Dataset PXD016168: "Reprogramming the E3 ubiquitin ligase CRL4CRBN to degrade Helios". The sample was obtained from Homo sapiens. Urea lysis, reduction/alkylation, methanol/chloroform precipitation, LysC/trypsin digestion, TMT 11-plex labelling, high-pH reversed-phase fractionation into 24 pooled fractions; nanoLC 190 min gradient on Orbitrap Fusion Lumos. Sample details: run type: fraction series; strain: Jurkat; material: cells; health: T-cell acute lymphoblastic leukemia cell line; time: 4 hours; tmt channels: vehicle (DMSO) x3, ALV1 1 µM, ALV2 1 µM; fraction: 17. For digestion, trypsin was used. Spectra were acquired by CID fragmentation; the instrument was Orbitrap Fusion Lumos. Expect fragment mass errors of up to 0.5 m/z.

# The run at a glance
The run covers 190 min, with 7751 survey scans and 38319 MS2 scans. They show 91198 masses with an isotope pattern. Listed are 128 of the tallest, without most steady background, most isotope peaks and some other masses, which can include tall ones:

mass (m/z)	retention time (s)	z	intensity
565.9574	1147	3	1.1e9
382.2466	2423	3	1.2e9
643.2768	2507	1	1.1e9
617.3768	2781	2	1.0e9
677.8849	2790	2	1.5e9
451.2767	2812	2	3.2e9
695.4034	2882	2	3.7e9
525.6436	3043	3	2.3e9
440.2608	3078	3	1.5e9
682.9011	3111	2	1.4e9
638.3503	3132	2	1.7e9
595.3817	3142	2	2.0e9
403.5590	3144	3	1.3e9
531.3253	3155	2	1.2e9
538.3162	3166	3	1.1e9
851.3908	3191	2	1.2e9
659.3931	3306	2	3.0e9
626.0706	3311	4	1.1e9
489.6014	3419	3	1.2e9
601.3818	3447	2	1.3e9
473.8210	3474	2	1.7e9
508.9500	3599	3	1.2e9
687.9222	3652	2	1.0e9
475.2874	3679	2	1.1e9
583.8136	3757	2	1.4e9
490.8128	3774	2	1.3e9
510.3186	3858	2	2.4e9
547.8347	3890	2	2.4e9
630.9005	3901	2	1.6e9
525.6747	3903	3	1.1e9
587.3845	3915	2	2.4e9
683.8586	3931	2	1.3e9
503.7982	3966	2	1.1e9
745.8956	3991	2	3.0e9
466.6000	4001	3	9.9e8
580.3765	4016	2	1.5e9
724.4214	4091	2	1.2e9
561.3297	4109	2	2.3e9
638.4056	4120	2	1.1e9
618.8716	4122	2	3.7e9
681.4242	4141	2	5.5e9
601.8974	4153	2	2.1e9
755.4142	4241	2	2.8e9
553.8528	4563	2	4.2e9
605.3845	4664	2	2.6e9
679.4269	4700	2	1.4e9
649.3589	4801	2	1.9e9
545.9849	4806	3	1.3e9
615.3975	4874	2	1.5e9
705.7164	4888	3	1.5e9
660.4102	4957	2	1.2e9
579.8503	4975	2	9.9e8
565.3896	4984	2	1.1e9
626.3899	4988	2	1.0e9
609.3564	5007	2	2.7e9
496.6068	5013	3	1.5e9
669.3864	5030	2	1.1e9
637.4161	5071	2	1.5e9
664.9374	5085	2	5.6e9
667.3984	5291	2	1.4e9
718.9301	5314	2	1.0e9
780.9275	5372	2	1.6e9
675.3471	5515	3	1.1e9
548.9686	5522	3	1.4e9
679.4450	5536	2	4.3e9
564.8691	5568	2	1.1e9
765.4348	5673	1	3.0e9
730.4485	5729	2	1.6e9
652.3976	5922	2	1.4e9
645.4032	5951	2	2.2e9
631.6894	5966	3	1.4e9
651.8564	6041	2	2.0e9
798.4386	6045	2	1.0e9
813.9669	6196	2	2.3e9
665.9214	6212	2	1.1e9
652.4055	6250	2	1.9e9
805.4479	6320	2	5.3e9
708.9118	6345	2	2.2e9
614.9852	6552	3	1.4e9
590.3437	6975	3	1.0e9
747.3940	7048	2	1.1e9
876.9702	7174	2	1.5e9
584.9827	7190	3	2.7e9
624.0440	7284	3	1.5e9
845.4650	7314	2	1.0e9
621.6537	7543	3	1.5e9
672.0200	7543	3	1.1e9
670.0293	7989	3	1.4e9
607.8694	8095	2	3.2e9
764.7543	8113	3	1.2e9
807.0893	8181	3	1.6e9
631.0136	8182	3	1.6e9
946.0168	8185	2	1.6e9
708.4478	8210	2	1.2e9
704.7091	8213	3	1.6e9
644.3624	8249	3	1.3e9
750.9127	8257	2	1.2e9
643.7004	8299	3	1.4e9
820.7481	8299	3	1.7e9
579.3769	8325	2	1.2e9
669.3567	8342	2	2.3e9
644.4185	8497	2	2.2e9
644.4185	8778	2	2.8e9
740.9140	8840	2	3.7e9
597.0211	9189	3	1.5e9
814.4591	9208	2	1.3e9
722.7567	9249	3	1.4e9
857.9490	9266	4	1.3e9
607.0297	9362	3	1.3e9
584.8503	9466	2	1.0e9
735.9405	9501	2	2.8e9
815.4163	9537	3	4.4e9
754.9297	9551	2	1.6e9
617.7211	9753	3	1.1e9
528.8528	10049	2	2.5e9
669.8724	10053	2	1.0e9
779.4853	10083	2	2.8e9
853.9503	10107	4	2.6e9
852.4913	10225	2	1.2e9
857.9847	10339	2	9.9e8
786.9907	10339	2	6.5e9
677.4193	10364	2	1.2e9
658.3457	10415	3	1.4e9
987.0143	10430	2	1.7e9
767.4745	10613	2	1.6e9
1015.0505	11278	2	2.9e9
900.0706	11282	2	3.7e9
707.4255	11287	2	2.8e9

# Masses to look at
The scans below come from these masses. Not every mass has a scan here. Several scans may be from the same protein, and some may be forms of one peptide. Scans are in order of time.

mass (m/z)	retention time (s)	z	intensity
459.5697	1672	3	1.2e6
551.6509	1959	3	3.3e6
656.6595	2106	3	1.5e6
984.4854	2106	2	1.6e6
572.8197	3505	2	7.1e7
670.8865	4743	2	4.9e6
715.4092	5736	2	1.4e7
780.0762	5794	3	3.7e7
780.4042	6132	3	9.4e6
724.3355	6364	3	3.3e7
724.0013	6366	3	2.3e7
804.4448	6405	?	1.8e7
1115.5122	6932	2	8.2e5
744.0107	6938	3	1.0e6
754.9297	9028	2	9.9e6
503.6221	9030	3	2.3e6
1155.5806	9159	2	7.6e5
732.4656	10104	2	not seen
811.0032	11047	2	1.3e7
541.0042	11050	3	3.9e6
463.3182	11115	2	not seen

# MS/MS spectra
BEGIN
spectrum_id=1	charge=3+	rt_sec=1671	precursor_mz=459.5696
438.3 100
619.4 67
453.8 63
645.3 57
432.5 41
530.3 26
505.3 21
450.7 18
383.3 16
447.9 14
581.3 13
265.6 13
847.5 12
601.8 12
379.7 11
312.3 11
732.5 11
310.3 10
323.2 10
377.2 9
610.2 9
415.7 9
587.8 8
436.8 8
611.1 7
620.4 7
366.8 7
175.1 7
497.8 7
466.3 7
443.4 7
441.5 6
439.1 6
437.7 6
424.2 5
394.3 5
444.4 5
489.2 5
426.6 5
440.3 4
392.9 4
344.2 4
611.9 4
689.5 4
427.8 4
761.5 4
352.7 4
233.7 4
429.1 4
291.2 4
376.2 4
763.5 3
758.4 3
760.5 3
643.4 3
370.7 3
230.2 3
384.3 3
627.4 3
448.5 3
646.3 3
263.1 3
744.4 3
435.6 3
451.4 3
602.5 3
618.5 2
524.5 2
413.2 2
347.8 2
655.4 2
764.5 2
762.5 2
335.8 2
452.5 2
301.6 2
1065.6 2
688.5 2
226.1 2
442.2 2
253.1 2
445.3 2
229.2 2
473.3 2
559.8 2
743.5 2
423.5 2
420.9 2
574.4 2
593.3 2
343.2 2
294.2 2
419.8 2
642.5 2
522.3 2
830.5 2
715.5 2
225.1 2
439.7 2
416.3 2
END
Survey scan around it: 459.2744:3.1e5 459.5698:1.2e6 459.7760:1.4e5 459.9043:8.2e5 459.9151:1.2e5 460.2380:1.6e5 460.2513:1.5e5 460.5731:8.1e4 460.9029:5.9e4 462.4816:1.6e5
Interpreted peaks: 312.3 = y2 +HR, 383.3 = y3 +A, 530.3 = y4 +M[+15.9949], 265.6 = y4 2+, 645.3 = y5 +D, 323.2 = y5 2+, 758.4 = y6 +L, 379.7 = y6 2+, 436.8 = y7 2+ +N, 377.2 = b1 +[+229.1629]-F, 505.3 = b2 +Q, 619.4 = b3 +N, 310.3 = b3 2+, 732.5 = b4 +L, 366.8 = b4 2+, 847.5 = b5 +D, 497.8 = b6 2+ +M[+15.9949], 1065.6 = b7 +A, 601.8 = b8 2+ +H, 453.8 = precursor-H2O 3+, 384.3 = y3 iso1, 620.4 = b3 iso1, 646.3 = y5 iso1
ID: [+229.1629]-FQNLDM[+15.9949]AHR [confident]
From: Putative RNA-binding protein 15B (RBM15B, Q8NDT2)

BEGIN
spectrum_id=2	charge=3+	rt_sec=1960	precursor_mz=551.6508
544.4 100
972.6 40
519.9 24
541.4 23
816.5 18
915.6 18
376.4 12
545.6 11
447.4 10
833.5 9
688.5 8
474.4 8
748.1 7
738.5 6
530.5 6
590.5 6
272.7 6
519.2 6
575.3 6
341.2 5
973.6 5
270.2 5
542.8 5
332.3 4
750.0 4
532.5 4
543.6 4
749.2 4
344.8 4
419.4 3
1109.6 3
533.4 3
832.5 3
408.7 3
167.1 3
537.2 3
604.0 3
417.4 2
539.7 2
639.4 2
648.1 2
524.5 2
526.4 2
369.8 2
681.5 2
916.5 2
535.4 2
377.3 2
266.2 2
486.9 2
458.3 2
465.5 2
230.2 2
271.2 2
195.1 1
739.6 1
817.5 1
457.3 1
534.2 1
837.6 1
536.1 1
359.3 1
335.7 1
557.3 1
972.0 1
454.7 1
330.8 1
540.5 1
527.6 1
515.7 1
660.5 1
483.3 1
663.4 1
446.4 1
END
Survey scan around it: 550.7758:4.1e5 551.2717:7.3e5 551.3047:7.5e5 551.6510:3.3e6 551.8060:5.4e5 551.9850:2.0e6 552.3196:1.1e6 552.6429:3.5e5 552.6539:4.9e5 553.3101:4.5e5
Interpreted peaks: 376.4 = y1 +K[+229.1629], 447.4 = y2 +A, 544.4 = y3 +P, 681.5 = y4 +H, 738.5 = y5 +G, 369.8 = y5 2+, 837.6 = y6 +V, 419.4 = y6 2+, 590.5 = y9 2+ +TIQ, 648.1 = y10 2+ +D, 474.4 = b2 +[+229.1629]-ED, 575.3 = b3 +T, 688.5 = b4 +I, 816.5 = b5 +Q, 408.7 = b5 2+, 915.6 = b6 +V, 972.6 = b7 +G, 1109.6 = b8 +H, 604.0 = b9 2+ +P, 526.4 = y3-H2O, 377.3 = y1 iso1, 545.6 = y3 iso1, 739.6 = y5 iso1, 817.5 = b5 iso1, 916.5 = b6 iso1, 973.6 = b7 iso1
ID: [+229.1629]-EDTIQVGHPAK[+229.1629] [confident]
From: EF-hand calcium-binding domain-containing protein 4B (CRACR2A, Q9BSW2)

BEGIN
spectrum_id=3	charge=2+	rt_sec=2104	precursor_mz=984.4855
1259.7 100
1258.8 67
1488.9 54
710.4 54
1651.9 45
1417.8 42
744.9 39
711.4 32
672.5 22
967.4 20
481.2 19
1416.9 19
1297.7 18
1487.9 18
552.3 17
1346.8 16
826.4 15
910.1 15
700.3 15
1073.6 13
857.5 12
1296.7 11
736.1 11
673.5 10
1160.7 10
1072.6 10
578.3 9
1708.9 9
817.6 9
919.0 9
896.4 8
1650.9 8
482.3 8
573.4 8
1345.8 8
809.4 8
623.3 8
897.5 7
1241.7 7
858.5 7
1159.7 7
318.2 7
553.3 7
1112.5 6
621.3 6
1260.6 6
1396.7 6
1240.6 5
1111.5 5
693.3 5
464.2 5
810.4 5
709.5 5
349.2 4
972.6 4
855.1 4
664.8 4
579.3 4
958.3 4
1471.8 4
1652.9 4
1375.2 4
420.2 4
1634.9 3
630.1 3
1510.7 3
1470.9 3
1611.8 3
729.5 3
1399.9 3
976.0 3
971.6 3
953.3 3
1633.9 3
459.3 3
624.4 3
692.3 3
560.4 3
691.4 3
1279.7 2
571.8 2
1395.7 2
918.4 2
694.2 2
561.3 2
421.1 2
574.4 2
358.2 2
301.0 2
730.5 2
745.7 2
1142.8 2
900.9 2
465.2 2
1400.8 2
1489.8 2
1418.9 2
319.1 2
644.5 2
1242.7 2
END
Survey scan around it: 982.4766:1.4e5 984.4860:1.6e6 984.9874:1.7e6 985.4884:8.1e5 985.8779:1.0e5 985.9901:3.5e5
Interpreted peaks: 318.2 = y3 +GQN, 481.2 = y4 +Y, 552.3 = y5 +A, 623.3 = y6 +A, 710.4 = y7 +S, 809.4 = y8 +V, 896.4 = y9 +S, 1111.5 = y11 +NT, 1296.7 = y13 +GQ, 1395.7 = y14 +V, 459.3 = b2 +[+229.1629]-QT, 573.4 = b3 +N, 672.5 = b4 +V, 729.5 = b5 +G, 857.5 = b6 +Q, 971.6 = b7 +N, 1072.6 = b8 +T, 1159.7 = b9 +S, 1258.8 = b10 +V, 1345.8 = b11 +S, 1416.9 = b12 +A, 1487.9 = b13 +A, 1650.9 = b14 +Y, 464.2 = y4-NH3, 693.3 = y7-NH3, 1240.6 = b10-H2O, 1241.7 = b10-NH3, 1399.9 = b12-NH3, 1470.9 = b13-NH3, 1633.9 = b14-NH3, 465.2 = y4-NH3 iso1, 482.3 = y4 iso1, 553.3 = y5 iso1, 574.4 = b3 iso1, 624.4 = y6 iso1, 673.5 = b4 iso1, 694.2 = y7-NH3 iso1, 711.4 = y7 iso1, 730.5 = b5 iso1, 810.4 = y8 iso1, 858.5 = b6 iso1, 1242.7 = b10-NH3 iso1, 1400.8 = b12-NH3 iso1, 1471.8 = b13-NH3 iso1, 1634.9 = b14-NH3 iso1
ID: [+229.1629]-QTNVGQNTSVSAAYGQN [confident]
From: Mastermind-like protein 1 (MAML1, Q92585)

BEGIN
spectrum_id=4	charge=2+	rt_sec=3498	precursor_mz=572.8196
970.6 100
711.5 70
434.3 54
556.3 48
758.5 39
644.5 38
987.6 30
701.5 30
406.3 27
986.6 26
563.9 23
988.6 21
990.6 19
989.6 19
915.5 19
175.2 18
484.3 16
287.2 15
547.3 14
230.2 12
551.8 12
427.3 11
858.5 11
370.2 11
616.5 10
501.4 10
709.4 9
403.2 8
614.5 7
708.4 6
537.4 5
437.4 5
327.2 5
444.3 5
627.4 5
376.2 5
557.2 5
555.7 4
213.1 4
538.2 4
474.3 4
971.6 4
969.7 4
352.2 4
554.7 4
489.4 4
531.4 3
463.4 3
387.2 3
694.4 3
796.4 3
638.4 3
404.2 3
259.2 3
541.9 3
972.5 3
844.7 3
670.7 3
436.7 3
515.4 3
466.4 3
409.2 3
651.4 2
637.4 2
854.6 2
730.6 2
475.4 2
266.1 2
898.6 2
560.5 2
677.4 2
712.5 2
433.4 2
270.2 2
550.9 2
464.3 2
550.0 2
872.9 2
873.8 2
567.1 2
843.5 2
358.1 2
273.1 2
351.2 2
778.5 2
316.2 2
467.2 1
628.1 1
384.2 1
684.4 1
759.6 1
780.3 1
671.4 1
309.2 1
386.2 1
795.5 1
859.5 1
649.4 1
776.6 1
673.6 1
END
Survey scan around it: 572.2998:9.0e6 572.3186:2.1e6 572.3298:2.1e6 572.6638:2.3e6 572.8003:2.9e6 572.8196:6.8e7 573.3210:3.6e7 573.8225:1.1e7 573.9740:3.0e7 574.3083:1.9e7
Interpreted peaks: 175.2 = y1 +R, 387.2 = y3 +PD, 444.3 = y4 +G, 501.4 = y5 +G, 614.5 = y6 +L, 711.5 = y7 +P, 858.5 = y8 +F, 287.2 = b1 +[+229.1629]-G, 434.3 = b2 +F, 531.4 = b3 +P, 644.5 = b4 +L, 701.5 = b5 +G, 758.5 = b6 +G, 970.6 = b8 +PD, 370.2 = y3-NH3, 427.3 = y4-NH3, 484.3 = y5-NH3, 694.4 = y7-NH3, 259.2 = a1, 406.3 = a2, 616.5 = a4, 563.9 = precursor-H2O 2+, 712.5 = y7 iso1, 759.6 = b6 iso1, 859.5 = y8 iso1, 971.6 = b8 iso1
ID: [+229.1629]-GFPLGGPDR [confident]
From: Putative RNA-binding protein 15B (RBM15B, Q8NDT2) (or a close relative)

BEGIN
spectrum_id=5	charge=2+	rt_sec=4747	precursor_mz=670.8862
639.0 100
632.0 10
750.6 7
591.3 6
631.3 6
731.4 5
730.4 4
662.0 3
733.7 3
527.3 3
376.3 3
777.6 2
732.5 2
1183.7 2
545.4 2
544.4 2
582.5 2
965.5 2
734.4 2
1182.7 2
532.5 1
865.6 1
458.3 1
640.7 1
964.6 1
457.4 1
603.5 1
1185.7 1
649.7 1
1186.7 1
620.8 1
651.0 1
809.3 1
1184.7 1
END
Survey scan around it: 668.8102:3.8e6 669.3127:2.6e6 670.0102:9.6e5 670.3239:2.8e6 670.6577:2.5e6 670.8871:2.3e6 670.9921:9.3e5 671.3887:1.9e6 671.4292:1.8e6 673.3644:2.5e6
Interpreted peaks: 376.3 = y1 +K[+229.1629], 532.5 = y3 +GV, 750.6 = y5 +FA, 591.3 = b3 +[+229.1629]-M[+15.9949]VD, 965.5 = b7, 662.0 = precursor-H2O 2+
ID: [+229.1629]-M[+15.9949]VDFAGVK[+229.1629] [fairly confident]
From: Catechol O-methyltransferase (COMT, P21964)

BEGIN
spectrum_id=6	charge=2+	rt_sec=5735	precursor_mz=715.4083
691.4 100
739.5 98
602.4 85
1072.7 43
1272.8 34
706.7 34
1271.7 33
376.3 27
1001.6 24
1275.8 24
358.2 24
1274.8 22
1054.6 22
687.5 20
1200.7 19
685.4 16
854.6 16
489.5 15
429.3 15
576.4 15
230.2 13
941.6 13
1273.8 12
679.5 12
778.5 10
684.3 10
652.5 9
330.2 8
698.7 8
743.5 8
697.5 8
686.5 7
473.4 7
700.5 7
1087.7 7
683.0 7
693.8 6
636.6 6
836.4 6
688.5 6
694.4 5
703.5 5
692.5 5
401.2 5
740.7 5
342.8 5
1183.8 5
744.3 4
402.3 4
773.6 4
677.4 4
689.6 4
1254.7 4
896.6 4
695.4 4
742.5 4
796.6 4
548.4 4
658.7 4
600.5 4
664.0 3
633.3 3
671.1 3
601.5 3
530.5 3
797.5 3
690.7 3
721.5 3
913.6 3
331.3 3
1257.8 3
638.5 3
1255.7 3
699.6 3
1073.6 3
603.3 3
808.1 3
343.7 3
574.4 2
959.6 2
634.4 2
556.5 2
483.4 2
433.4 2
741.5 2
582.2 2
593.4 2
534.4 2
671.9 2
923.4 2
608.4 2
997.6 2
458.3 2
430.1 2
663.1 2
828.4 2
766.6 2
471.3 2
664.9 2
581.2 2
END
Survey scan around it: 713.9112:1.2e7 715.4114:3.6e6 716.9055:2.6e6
Interpreted peaks: 376.3 = y1 +K[+229.1629], 489.5 = y2 +L, 652.5 = y3 +Y, 739.5 = y4 +S, 854.6 = y5 +D, 1001.6 = y6 +F, 1072.7 = y7 +A, 358.2 = b1 +[+229.1629]-Q, 429.3 = b2 +A, 576.4 = b3 +F, 691.4 = b4 +D, 778.5 = b5 +S, 941.6 = b6 +Y, 1054.6 = b7 +L, 721.5 = y4-H2O, 330.2 = a1, 548.4 = a3, 913.6 = a6, 706.7 = precursor-H2O 2+, 430.1 = b2 iso1, 692.5 = b4 iso1, 740.7 = y4 iso1, 1073.6 = y7 iso1
ID: [+229.1629]-QAFDSYLK[+229.1629] [confident]
From: Integrator complex subunit 6-like (INTS6L, Q5JSJ4)

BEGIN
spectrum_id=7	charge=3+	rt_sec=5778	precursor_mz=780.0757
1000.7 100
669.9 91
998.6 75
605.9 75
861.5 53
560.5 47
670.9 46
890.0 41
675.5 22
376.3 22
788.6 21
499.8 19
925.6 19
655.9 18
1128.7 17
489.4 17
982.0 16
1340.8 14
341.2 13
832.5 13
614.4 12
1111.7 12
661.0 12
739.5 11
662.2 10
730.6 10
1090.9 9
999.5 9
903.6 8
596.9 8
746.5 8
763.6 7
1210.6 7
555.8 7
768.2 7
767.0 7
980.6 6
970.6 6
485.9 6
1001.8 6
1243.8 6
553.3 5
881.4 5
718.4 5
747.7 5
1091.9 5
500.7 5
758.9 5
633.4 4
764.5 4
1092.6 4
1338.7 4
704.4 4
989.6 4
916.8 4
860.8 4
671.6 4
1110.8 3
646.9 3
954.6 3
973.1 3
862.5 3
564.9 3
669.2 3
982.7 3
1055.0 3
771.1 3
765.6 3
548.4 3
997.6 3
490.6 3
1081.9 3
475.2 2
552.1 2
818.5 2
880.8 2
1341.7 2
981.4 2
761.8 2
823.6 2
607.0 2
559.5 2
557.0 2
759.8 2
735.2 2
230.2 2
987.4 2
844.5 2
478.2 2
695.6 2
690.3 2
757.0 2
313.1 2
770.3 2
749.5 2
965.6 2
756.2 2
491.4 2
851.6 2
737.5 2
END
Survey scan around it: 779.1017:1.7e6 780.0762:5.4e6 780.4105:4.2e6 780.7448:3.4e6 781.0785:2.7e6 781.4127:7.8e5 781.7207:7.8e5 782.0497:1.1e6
Interpreted peaks: 376.3 = y1 +K[+229.1629], 489.4 = y2 +I, 560.5 = y3 +A, 675.5 = y4 +D, 788.6 = y5 +L, 903.6 = y6 +D, 1000.7 = y7 +P, 1128.7 = y8 +Q, 564.9 = y8 2+, 1243.8 = y9 +D, 1340.8 = y10 +P, 739.5 = y11 2+ +H, 989.6 = y16 2+, 633.4 = b4, 746.5 = b5 +L, 861.5 = b6 +D, 998.6 = b7 +H, 499.8 = b7 2+, 548.4 = b8 2+ +P, 1210.6 = b9 +D, 605.9 = b9 2+, 1338.7 = b10 +Q, 669.9 = b10 2+, 832.5 = b13 2+ +PDL, 890.0 = b14 2+ +D, 925.6 = b15 2+ +A, 982.0 = b16 2+ +I, 1110.8 = y8-H2O, 1111.7 = y8-NH3, 730.6 = y11-H2O 2+, 661.0 = b10-H2O 2+, 970.6 = a7, 862.5 = b6 iso1, 999.5 = b7 iso1, 1001.8 = y7 iso1, 1341.7 = y10 iso1
ID: [+229.1629]-MNGTLDHPDQPDLDAIK[+229.1629] [confident]
From: CUGBP Elav-like family member 1 (CELF1, Q92879)

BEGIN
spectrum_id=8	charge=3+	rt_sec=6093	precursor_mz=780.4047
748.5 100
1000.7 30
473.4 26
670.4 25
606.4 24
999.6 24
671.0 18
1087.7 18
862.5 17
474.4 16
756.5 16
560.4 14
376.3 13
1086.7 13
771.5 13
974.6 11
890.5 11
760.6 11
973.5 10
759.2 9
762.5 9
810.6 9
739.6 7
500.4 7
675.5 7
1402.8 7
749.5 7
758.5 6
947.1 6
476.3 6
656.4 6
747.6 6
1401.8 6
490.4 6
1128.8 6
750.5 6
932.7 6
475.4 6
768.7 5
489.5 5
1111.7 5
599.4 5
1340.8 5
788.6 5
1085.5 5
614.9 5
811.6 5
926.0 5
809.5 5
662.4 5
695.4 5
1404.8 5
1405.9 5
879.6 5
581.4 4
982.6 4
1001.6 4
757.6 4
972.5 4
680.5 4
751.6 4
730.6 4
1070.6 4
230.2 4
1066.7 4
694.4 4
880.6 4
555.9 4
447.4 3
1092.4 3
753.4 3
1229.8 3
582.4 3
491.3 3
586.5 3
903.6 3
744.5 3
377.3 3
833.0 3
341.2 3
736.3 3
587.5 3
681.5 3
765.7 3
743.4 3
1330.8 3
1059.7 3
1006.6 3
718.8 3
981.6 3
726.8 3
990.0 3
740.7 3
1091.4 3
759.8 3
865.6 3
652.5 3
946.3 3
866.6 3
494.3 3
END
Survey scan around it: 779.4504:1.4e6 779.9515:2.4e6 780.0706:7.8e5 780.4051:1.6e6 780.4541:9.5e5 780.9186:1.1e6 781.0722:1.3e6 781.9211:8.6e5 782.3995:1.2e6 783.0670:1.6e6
Against scan 7, this peptide measures about 0.99 Da heavier. Recurring here: scan 7's y4, y5, y6, y7, y8, y10, y11 2+ and y16 2+.
Interpreted peaks: 376.3 = y1 +K[+229.1629], 489.5 = y2 +I, 560.4 = y3 +A, 675.5 = y4 +D, 788.6 = y5 +L, 903.6 = y6 +D, 1000.7 = y7 +P, 1128.8 = y8 +Q, 1340.8 = y10 +PD, 671.0 = y10 2+, 739.6 = y11 2+ +H, 932.7 = y15 2+, 990.0 = y16 2+ +N[+0.9840], 476.3 = b2 +[+229.1629]-MN[+0.9840], 862.5 = b6, 999.6 = b7 +H, 670.4 = b10 2+ +PDQ, 833.0 = b13 2+ +PDL, 890.5 = b14 2+ +D, 926.0 = b15 2+ +A, 771.5 = y5-NH3, 973.5 = b16-H2O 2+, 606.4 = b9 2+ or a4, 377.3 = y1 iso1, 1001.6 = y7 iso1
ID: [+229.1629]-MN[+0.9840]GTLDHPDQPDLDAIK[+229.1629] [fairly confident]
From: CUGBP Elav-like family member 1 (CELF1, Q92879)

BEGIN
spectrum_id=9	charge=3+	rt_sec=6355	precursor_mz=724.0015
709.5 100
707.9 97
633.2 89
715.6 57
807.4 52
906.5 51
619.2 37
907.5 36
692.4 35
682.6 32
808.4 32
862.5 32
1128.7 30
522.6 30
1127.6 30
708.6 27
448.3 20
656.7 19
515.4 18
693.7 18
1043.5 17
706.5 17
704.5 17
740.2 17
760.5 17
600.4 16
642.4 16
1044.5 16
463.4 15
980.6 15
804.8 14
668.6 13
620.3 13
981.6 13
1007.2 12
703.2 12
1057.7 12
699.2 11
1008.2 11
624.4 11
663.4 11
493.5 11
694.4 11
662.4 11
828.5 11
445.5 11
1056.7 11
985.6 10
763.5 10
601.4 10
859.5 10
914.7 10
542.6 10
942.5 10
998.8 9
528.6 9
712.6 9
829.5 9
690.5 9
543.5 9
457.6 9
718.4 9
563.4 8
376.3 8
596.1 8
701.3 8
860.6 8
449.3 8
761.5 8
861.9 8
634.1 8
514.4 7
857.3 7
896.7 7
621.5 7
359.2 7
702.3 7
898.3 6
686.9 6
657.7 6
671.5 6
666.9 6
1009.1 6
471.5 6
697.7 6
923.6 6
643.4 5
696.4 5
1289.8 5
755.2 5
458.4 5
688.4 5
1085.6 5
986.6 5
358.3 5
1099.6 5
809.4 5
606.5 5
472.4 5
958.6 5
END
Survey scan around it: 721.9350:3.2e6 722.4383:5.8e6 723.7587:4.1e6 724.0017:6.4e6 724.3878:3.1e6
Interpreted peaks: 448.3 = y3 +C[+57.0215]LR, 563.4 = y4 +D, 692.4 = y5 +E, 807.4 = y6 +D, 1043.5 = y8 +HV, 522.6 = y8 2+, 596.1 = y9 2+ +F, 704.5 = y11 2+ +C[+57.0215]G, 828.5 = y13 2+ +FT, 359.2 = b1 +[+229.1629]-E, 458.4 = b2 +V, 515.4 = b3 +G, 662.4 = b4 +F, 763.5 = b5 +T, 923.6 = b6 +C[+57.0215], 980.6 = b7 +G, 1127.6 = b8 +F, 633.2 = b9 2+ +H, 682.6 = b10 2+ +V, 740.2 = b11 2+ +D, 804.8 = b12 2+ +E, 861.9 = b13 2+ +D, 998.8 = b15 2+ +C[+57.0215]L, 906.5 = y7 or y15 2+, 718.4 = precursor-H2O 3+, 449.3 = y3 iso1, 808.4 = y6 iso1
ID: [+229.1629]-EVGFTC[+57.0215]GFHVDEDC[+57.0215]LR [confident]
From: Probable tRNA (uracil-O(2)-)-methyltransferase (TRMT44, Q8IYL2)

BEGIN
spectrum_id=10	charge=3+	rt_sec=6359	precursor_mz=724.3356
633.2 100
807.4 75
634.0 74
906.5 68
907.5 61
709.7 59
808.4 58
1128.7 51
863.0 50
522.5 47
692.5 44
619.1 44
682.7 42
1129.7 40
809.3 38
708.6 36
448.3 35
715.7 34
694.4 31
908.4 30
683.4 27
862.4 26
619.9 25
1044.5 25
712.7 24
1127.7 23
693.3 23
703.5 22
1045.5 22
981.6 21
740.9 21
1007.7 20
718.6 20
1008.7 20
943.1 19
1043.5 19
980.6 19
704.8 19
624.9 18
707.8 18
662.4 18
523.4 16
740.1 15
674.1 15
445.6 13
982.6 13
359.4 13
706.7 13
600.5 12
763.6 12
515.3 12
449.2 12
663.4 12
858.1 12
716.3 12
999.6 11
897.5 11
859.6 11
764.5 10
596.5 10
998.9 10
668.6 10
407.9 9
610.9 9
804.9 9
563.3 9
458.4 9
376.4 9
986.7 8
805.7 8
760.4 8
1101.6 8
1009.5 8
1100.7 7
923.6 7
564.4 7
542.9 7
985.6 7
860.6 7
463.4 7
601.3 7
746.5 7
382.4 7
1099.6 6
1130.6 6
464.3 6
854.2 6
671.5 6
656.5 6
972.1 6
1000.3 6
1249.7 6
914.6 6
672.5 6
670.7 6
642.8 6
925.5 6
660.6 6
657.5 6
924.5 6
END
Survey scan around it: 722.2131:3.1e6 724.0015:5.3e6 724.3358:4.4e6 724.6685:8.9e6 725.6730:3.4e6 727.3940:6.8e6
Interpreted peaks: 448.3 = y3 +C[+57.0215]LR, 563.3 = y4 +D, 692.5 = y5 +E, 807.4 = y6 +D, 906.5 = y7 +V, 1043.5 = y8 +H, 522.5 = y8 2+, 704.8 = y11 2+ +C[+57.0215]GF, 359.4 = b1 +[+229.1629]-E, 458.4 = b2 +V, 515.3 = b3 +G, 662.4 = b4 +F, 763.6 = b5 +T, 923.6 = b6 +C[+57.0215], 980.6 = b7 +G, 1127.7 = b8 +F, 633.2 = b9 2+ +H, 682.7 = b10 2+ +V, 740.1 = b11 2+ +D, 998.9 = b15 2+, 449.2 = y3 iso1
ID: [+229.1629]-EVGFTC[+57.0215]GFHVDEDC[+57.0215]LR isolated at M+1 [confident]
From: Probable tRNA (uracil-O(2)-)-methyltransferase (TRMT44, Q8IYL2)

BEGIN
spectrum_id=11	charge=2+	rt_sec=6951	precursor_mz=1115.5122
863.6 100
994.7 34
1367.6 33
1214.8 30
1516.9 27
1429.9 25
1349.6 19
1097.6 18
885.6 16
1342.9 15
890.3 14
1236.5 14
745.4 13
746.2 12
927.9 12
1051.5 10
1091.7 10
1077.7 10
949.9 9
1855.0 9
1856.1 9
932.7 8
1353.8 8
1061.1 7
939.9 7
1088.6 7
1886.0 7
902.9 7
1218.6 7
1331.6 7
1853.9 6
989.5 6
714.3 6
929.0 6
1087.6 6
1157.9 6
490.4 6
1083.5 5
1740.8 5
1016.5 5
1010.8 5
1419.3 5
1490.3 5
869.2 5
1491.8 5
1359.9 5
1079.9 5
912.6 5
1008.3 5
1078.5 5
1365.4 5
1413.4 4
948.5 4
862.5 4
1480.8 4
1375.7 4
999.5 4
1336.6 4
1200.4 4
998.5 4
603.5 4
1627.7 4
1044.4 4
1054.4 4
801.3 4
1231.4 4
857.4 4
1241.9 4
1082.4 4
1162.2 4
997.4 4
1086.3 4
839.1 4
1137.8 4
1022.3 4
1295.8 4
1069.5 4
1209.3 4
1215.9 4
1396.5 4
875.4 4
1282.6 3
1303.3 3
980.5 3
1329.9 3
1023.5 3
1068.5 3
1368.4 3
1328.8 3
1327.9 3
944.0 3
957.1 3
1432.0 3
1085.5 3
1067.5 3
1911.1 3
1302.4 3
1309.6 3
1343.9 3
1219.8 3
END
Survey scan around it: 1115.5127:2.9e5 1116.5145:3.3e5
Interpreted peaks: 603.5 = y3 +LNK[+229.1629], 863.6 = y5 +PY, 994.7 = y6 +M, 1214.8 = y8 +GY, 1342.9 = y9 +Q, 1429.9 = y10 +S, 1516.9 = y11 +S, 885.6 = y14 2+ +GPV, 714.3 = b7, 801.3 = b8 +S, 1016.5 = b10 +SQ, 1236.5 = b12 +GY, 1367.6 = b13 +M, 1627.7 = b15 +PY, 1740.8 = b16 +L, 1855.0 = b17 +N, 998.5 = b10-H2O, 999.5 = b10-NH3, 1218.6 = b12-H2O, 1349.6 = b13-H2O, 1215.9 = y8 iso1, 1219.8 = b12-H2O iso1, 1343.9 = y9 iso1, 1368.4 = b13 iso1, 1856.1 = b17 iso1
ID: DDDDGPVSSQGYMPYLNK[+229.1629] [confident]
From: Differentially expressed in FDCP 6 homolog (DEF6, Q9H4E7)

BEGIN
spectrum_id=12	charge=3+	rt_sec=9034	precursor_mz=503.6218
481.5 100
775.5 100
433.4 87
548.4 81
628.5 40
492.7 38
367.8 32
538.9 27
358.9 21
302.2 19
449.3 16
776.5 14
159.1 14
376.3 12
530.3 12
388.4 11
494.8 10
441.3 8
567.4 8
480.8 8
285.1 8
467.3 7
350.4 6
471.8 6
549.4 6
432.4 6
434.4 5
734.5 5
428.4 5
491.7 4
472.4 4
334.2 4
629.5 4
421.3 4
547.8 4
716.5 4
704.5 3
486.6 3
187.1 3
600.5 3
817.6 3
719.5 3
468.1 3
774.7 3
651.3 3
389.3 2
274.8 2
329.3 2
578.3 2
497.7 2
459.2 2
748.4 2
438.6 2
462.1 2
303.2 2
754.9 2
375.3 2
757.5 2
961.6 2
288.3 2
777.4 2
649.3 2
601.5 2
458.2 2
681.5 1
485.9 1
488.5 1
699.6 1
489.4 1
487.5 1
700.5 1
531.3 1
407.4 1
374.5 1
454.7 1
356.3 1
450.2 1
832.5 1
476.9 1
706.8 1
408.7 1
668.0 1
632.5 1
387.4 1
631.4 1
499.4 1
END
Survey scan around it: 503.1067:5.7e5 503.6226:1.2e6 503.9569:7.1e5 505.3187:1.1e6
Interpreted peaks: 376.3 = y1 +K[+229.1629], 433.4 = y2 +G, 548.4 = y3 +D, 274.8 = y3 2+, 734.5 = y4 +W, 367.8 = y4 2+, 441.3 = y5 2+ +F, 329.3 = b1 +[+229.1629]-V, 428.4 = b2 +V, 628.5 = b4 +AE, 775.5 = b5 +F, 388.4 = b5 2+, 481.5 = b6 2+ +W, 538.9 = b7 2+ +D, 567.4 = b8 2+ +G, 716.5 = y4-H2O, 358.9 = y4-H2O 2+, 472.4 = b6-H2O 2+, 159.1 = imm(W), 434.4 = y2 iso1, 549.4 = y3 iso1, 629.5 = b4 iso1, 776.5 = b5 iso1
ID: [+229.1629]-VVAEFWDGK[+229.1629] [confident]
From: N-acetyltransferase ESCO2 (ESCO2, Q56NI9)

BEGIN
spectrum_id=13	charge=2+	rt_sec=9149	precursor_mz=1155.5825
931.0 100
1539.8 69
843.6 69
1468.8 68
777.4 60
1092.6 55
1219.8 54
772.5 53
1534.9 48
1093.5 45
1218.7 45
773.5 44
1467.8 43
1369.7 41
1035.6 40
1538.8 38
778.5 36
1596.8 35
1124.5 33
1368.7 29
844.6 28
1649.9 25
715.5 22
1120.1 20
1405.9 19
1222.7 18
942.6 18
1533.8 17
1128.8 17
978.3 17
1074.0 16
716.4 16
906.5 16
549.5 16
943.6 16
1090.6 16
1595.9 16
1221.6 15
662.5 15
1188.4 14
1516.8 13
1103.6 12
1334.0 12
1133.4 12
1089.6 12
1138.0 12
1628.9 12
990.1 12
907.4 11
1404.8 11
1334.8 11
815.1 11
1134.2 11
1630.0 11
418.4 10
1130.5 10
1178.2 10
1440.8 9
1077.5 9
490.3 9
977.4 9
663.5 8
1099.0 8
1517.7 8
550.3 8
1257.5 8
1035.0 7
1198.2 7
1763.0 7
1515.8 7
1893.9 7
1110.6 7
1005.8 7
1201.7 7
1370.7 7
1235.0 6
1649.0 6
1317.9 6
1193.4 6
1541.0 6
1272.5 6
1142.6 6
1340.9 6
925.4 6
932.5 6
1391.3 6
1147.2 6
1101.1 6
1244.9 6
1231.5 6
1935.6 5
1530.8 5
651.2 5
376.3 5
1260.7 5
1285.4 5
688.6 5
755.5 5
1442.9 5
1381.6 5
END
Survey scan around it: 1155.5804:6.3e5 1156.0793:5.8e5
Interpreted peaks: 376.3 = y1 +K[+229.1629], 490.3 = y2 +N, 715.5 = y4 +PQ, 772.5 = y5 +G, 843.6 = y6 +A, 942.6 = y7 +V, 1089.6 = y8 +F, 1218.7 = y9 +E, 1404.8 = y11 +AD, 1533.8 = y12 +E, 1649.0 = y13 +D, 418.4 = b2 +[+229.1629]-GM, 549.5 = b3 +M, 662.5 = b4 +I, 777.4 = b5 +D, 906.5 = b6 +E, 1092.6 = b8 +AD, 1221.6 = b9 +E, 1368.7 = b10 +F, 1467.8 = b11 +V, 1538.8 = b12 +A, 1595.9 = b13 +G, 755.5 = y5-NH3, 1201.7 = y9-NH3, 1515.8 = y12-H2O, 1516.8 = y12-NH3, 550.3 = b3 iso1, 663.5 = b4 iso1, 778.5 = b5 iso1, 844.6 = y6 iso1, 907.4 = b6 iso1, 1093.5 = b8 iso1, 1517.7 = y12-NH3 iso1
ID: [+229.1629]-GMMIDEADEFVAGPQNK[+229.1629] [confident]
From: Integrator complex subunit 6 (INTS6, Q9UL03) (or a close relative)

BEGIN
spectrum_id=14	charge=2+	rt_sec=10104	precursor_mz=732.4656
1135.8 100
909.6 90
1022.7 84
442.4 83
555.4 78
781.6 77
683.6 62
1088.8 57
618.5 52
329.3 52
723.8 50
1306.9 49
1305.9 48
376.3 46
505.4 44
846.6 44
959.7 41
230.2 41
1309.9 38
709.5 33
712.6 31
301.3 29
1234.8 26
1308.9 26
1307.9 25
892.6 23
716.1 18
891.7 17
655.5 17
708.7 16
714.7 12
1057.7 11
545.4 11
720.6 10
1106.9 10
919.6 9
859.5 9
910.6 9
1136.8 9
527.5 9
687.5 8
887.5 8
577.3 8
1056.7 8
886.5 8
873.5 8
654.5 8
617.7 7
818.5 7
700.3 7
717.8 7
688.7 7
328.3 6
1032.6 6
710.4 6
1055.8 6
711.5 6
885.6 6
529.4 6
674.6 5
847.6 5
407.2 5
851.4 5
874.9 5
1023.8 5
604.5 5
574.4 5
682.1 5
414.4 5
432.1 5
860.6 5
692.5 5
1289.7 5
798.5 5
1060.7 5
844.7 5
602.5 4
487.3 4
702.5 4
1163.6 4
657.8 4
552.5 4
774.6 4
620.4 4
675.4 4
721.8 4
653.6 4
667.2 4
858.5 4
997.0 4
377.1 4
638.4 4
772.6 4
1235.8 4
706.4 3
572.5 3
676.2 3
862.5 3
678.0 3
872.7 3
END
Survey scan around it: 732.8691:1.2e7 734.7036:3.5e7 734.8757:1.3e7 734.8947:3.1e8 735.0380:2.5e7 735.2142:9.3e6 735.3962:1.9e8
Interpreted peaks: 376.3 = y1 +K[+229.1629], 505.4 = y2 +E, 618.5 = y3 +L, 781.6 = y4 +Y, 909.6 = y5 +Q, 1022.7 = y6 +I, 1135.8 = y7 +L, 329.3 = b1 +[+229.1629]-V, 442.4 = b2 +L, 555.4 = b3 +I, 683.6 = b4 +Q, 846.6 = b5 +Y, 959.7 = b6 +L, 1088.8 = b7 +E, 487.3 = y2-H2O, 891.7 = y5-H2O, 892.6 = y5-NH3, 301.3 = a1, 414.4 = a2, 527.5 = a3, 1060.7 = a7, 723.8 = precursor-H2O 2+, 377.1 = y1 iso1, 847.6 = b5 iso1, 910.6 = y5 iso1, 1023.8 = y6 iso1, 1136.8 = y7 iso1
ID: [+229.1629]-VLIQYLEK[+229.1629] [confident]
From: Integrator complex subunit 6-like (INTS6L, Q5JSJ4)

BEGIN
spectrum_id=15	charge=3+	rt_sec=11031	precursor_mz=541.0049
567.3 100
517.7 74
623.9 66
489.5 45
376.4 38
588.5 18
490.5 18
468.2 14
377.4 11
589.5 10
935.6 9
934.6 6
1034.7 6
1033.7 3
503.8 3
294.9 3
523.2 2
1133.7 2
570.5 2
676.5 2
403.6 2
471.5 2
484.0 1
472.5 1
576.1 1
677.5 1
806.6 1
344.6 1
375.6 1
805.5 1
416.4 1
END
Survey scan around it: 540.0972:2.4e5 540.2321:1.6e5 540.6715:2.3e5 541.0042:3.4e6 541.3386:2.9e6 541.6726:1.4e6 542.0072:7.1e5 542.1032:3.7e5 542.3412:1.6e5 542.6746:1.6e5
Interpreted peaks: 376.4 = y1 +K[+229.1629], 489.5 = y2 +I, 588.5 = y3 +V, 294.9 = y3 2+, 676.5 = b4, 805.5 = b5 +E, 934.6 = b6 +E, 468.2 = b6 2+, 1033.7 = b7 +V, 517.7 = b7 2+, 567.3 = b8 2+ +V, 377.4 = y1 iso1, 490.5 = y2 iso1
ID: [+229.1629]-YGIIEEVVIK[+229.1629] [confident]
From: Putative RNA-binding protein 15B (RBM15B, Q8NDT2)

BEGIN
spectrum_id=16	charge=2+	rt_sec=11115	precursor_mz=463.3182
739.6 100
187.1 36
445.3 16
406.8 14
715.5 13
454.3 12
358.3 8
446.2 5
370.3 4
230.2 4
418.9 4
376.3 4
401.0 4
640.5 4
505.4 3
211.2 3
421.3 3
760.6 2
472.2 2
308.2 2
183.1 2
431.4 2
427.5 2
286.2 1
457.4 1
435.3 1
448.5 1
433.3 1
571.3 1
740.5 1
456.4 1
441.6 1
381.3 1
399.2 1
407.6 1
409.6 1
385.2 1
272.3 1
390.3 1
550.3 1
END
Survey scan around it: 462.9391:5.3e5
Interpreted peaks: no assignments
ID: no confident match

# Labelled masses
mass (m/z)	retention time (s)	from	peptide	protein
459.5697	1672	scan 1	[+229.1629]-FQNLDM[+15.9949]AHR	RBM15B
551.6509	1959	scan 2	[+229.1629]-EDTIQVGHPAK[+229.1629]	CRACR2A
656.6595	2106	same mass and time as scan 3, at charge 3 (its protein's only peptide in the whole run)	[+229.1629]-QTNVGQNTSVSAAYGQN	MAML1 (rests on one peptide)
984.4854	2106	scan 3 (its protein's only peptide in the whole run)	[+229.1629]-QTNVGQNTSVSAAYGQN	MAML1 (rests on one peptide)
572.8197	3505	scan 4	[+229.1629]-GFPLGGPDR	RBM15B (or a close relative)
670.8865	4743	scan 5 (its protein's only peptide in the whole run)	[+229.1629]-M[+15.9949]VDFAGVK[+229.1629]	COMT (rests on one peptide)
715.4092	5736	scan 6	[+229.1629]-QAFDSYLK[+229.1629]	INTS6L
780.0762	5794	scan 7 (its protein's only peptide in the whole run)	[+229.1629]-MNGTLDHPDQPDLDAIK[+229.1629]	CELF1 (rests on one peptide)
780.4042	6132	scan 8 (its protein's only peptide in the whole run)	[+229.1629]-MN[+0.9840]GTLDHPDQPDLDAIK[+229.1629]	CELF1 (rests on one peptide)
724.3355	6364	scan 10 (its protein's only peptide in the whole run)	[+229.1629]-EVGFTC[+57.0215]GFHVDEDC[+57.0215]LR isolated at M+1	TRMT44 (rests on one peptide)
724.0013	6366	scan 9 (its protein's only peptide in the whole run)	[+229.1629]-EVGFTC[+57.0215]GFHVDEDC[+57.0215]LR	TRMT44 (rests on one peptide)
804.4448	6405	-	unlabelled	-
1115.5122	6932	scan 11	DDDDGPVSSQGYMPYLNK[+229.1629]	DEF6
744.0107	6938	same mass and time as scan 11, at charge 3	DDDDGPVSSQGYMPYLNK[+229.1629]	DEF6
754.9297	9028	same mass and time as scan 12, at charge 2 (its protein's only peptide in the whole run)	[+229.1629]-VVAEFWDGK[+229.1629]	ESCO2 (rests on one peptide)
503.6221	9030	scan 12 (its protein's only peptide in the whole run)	[+229.1629]-VVAEFWDGK[+229.1629]	ESCO2 (rests on one peptide)
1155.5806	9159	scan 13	[+229.1629]-GMMIDEADEFVAGPQNK[+229.1629]	INTS6 (or a close relative)
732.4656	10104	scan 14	[+229.1629]-VLIQYLEK[+229.1629]	INTS6L
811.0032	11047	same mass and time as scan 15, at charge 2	[+229.1629]-YGIIEEVVIK[+229.1629]	RBM15B
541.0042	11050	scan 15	[+229.1629]-YGIIEEVVIK[+229.1629]	RBM15B
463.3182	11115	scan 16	unlabelled	-

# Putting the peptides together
- Scans 1, 4 and 15: 3 peptides of Putative RNA-binding protein 15B (RBM15B, Q8NDT2). These scans cover residues 360-369, 384-392 and 475-483 of its 890 residues. 1 of the peptides could also come from a close relative.
- Scans 6 and 14: 2 peptides of Integrator complex subunit 6-like (INTS6L, Q5JSJ4). These scans cover residues 414-421 and 831-838 of its 861 residues.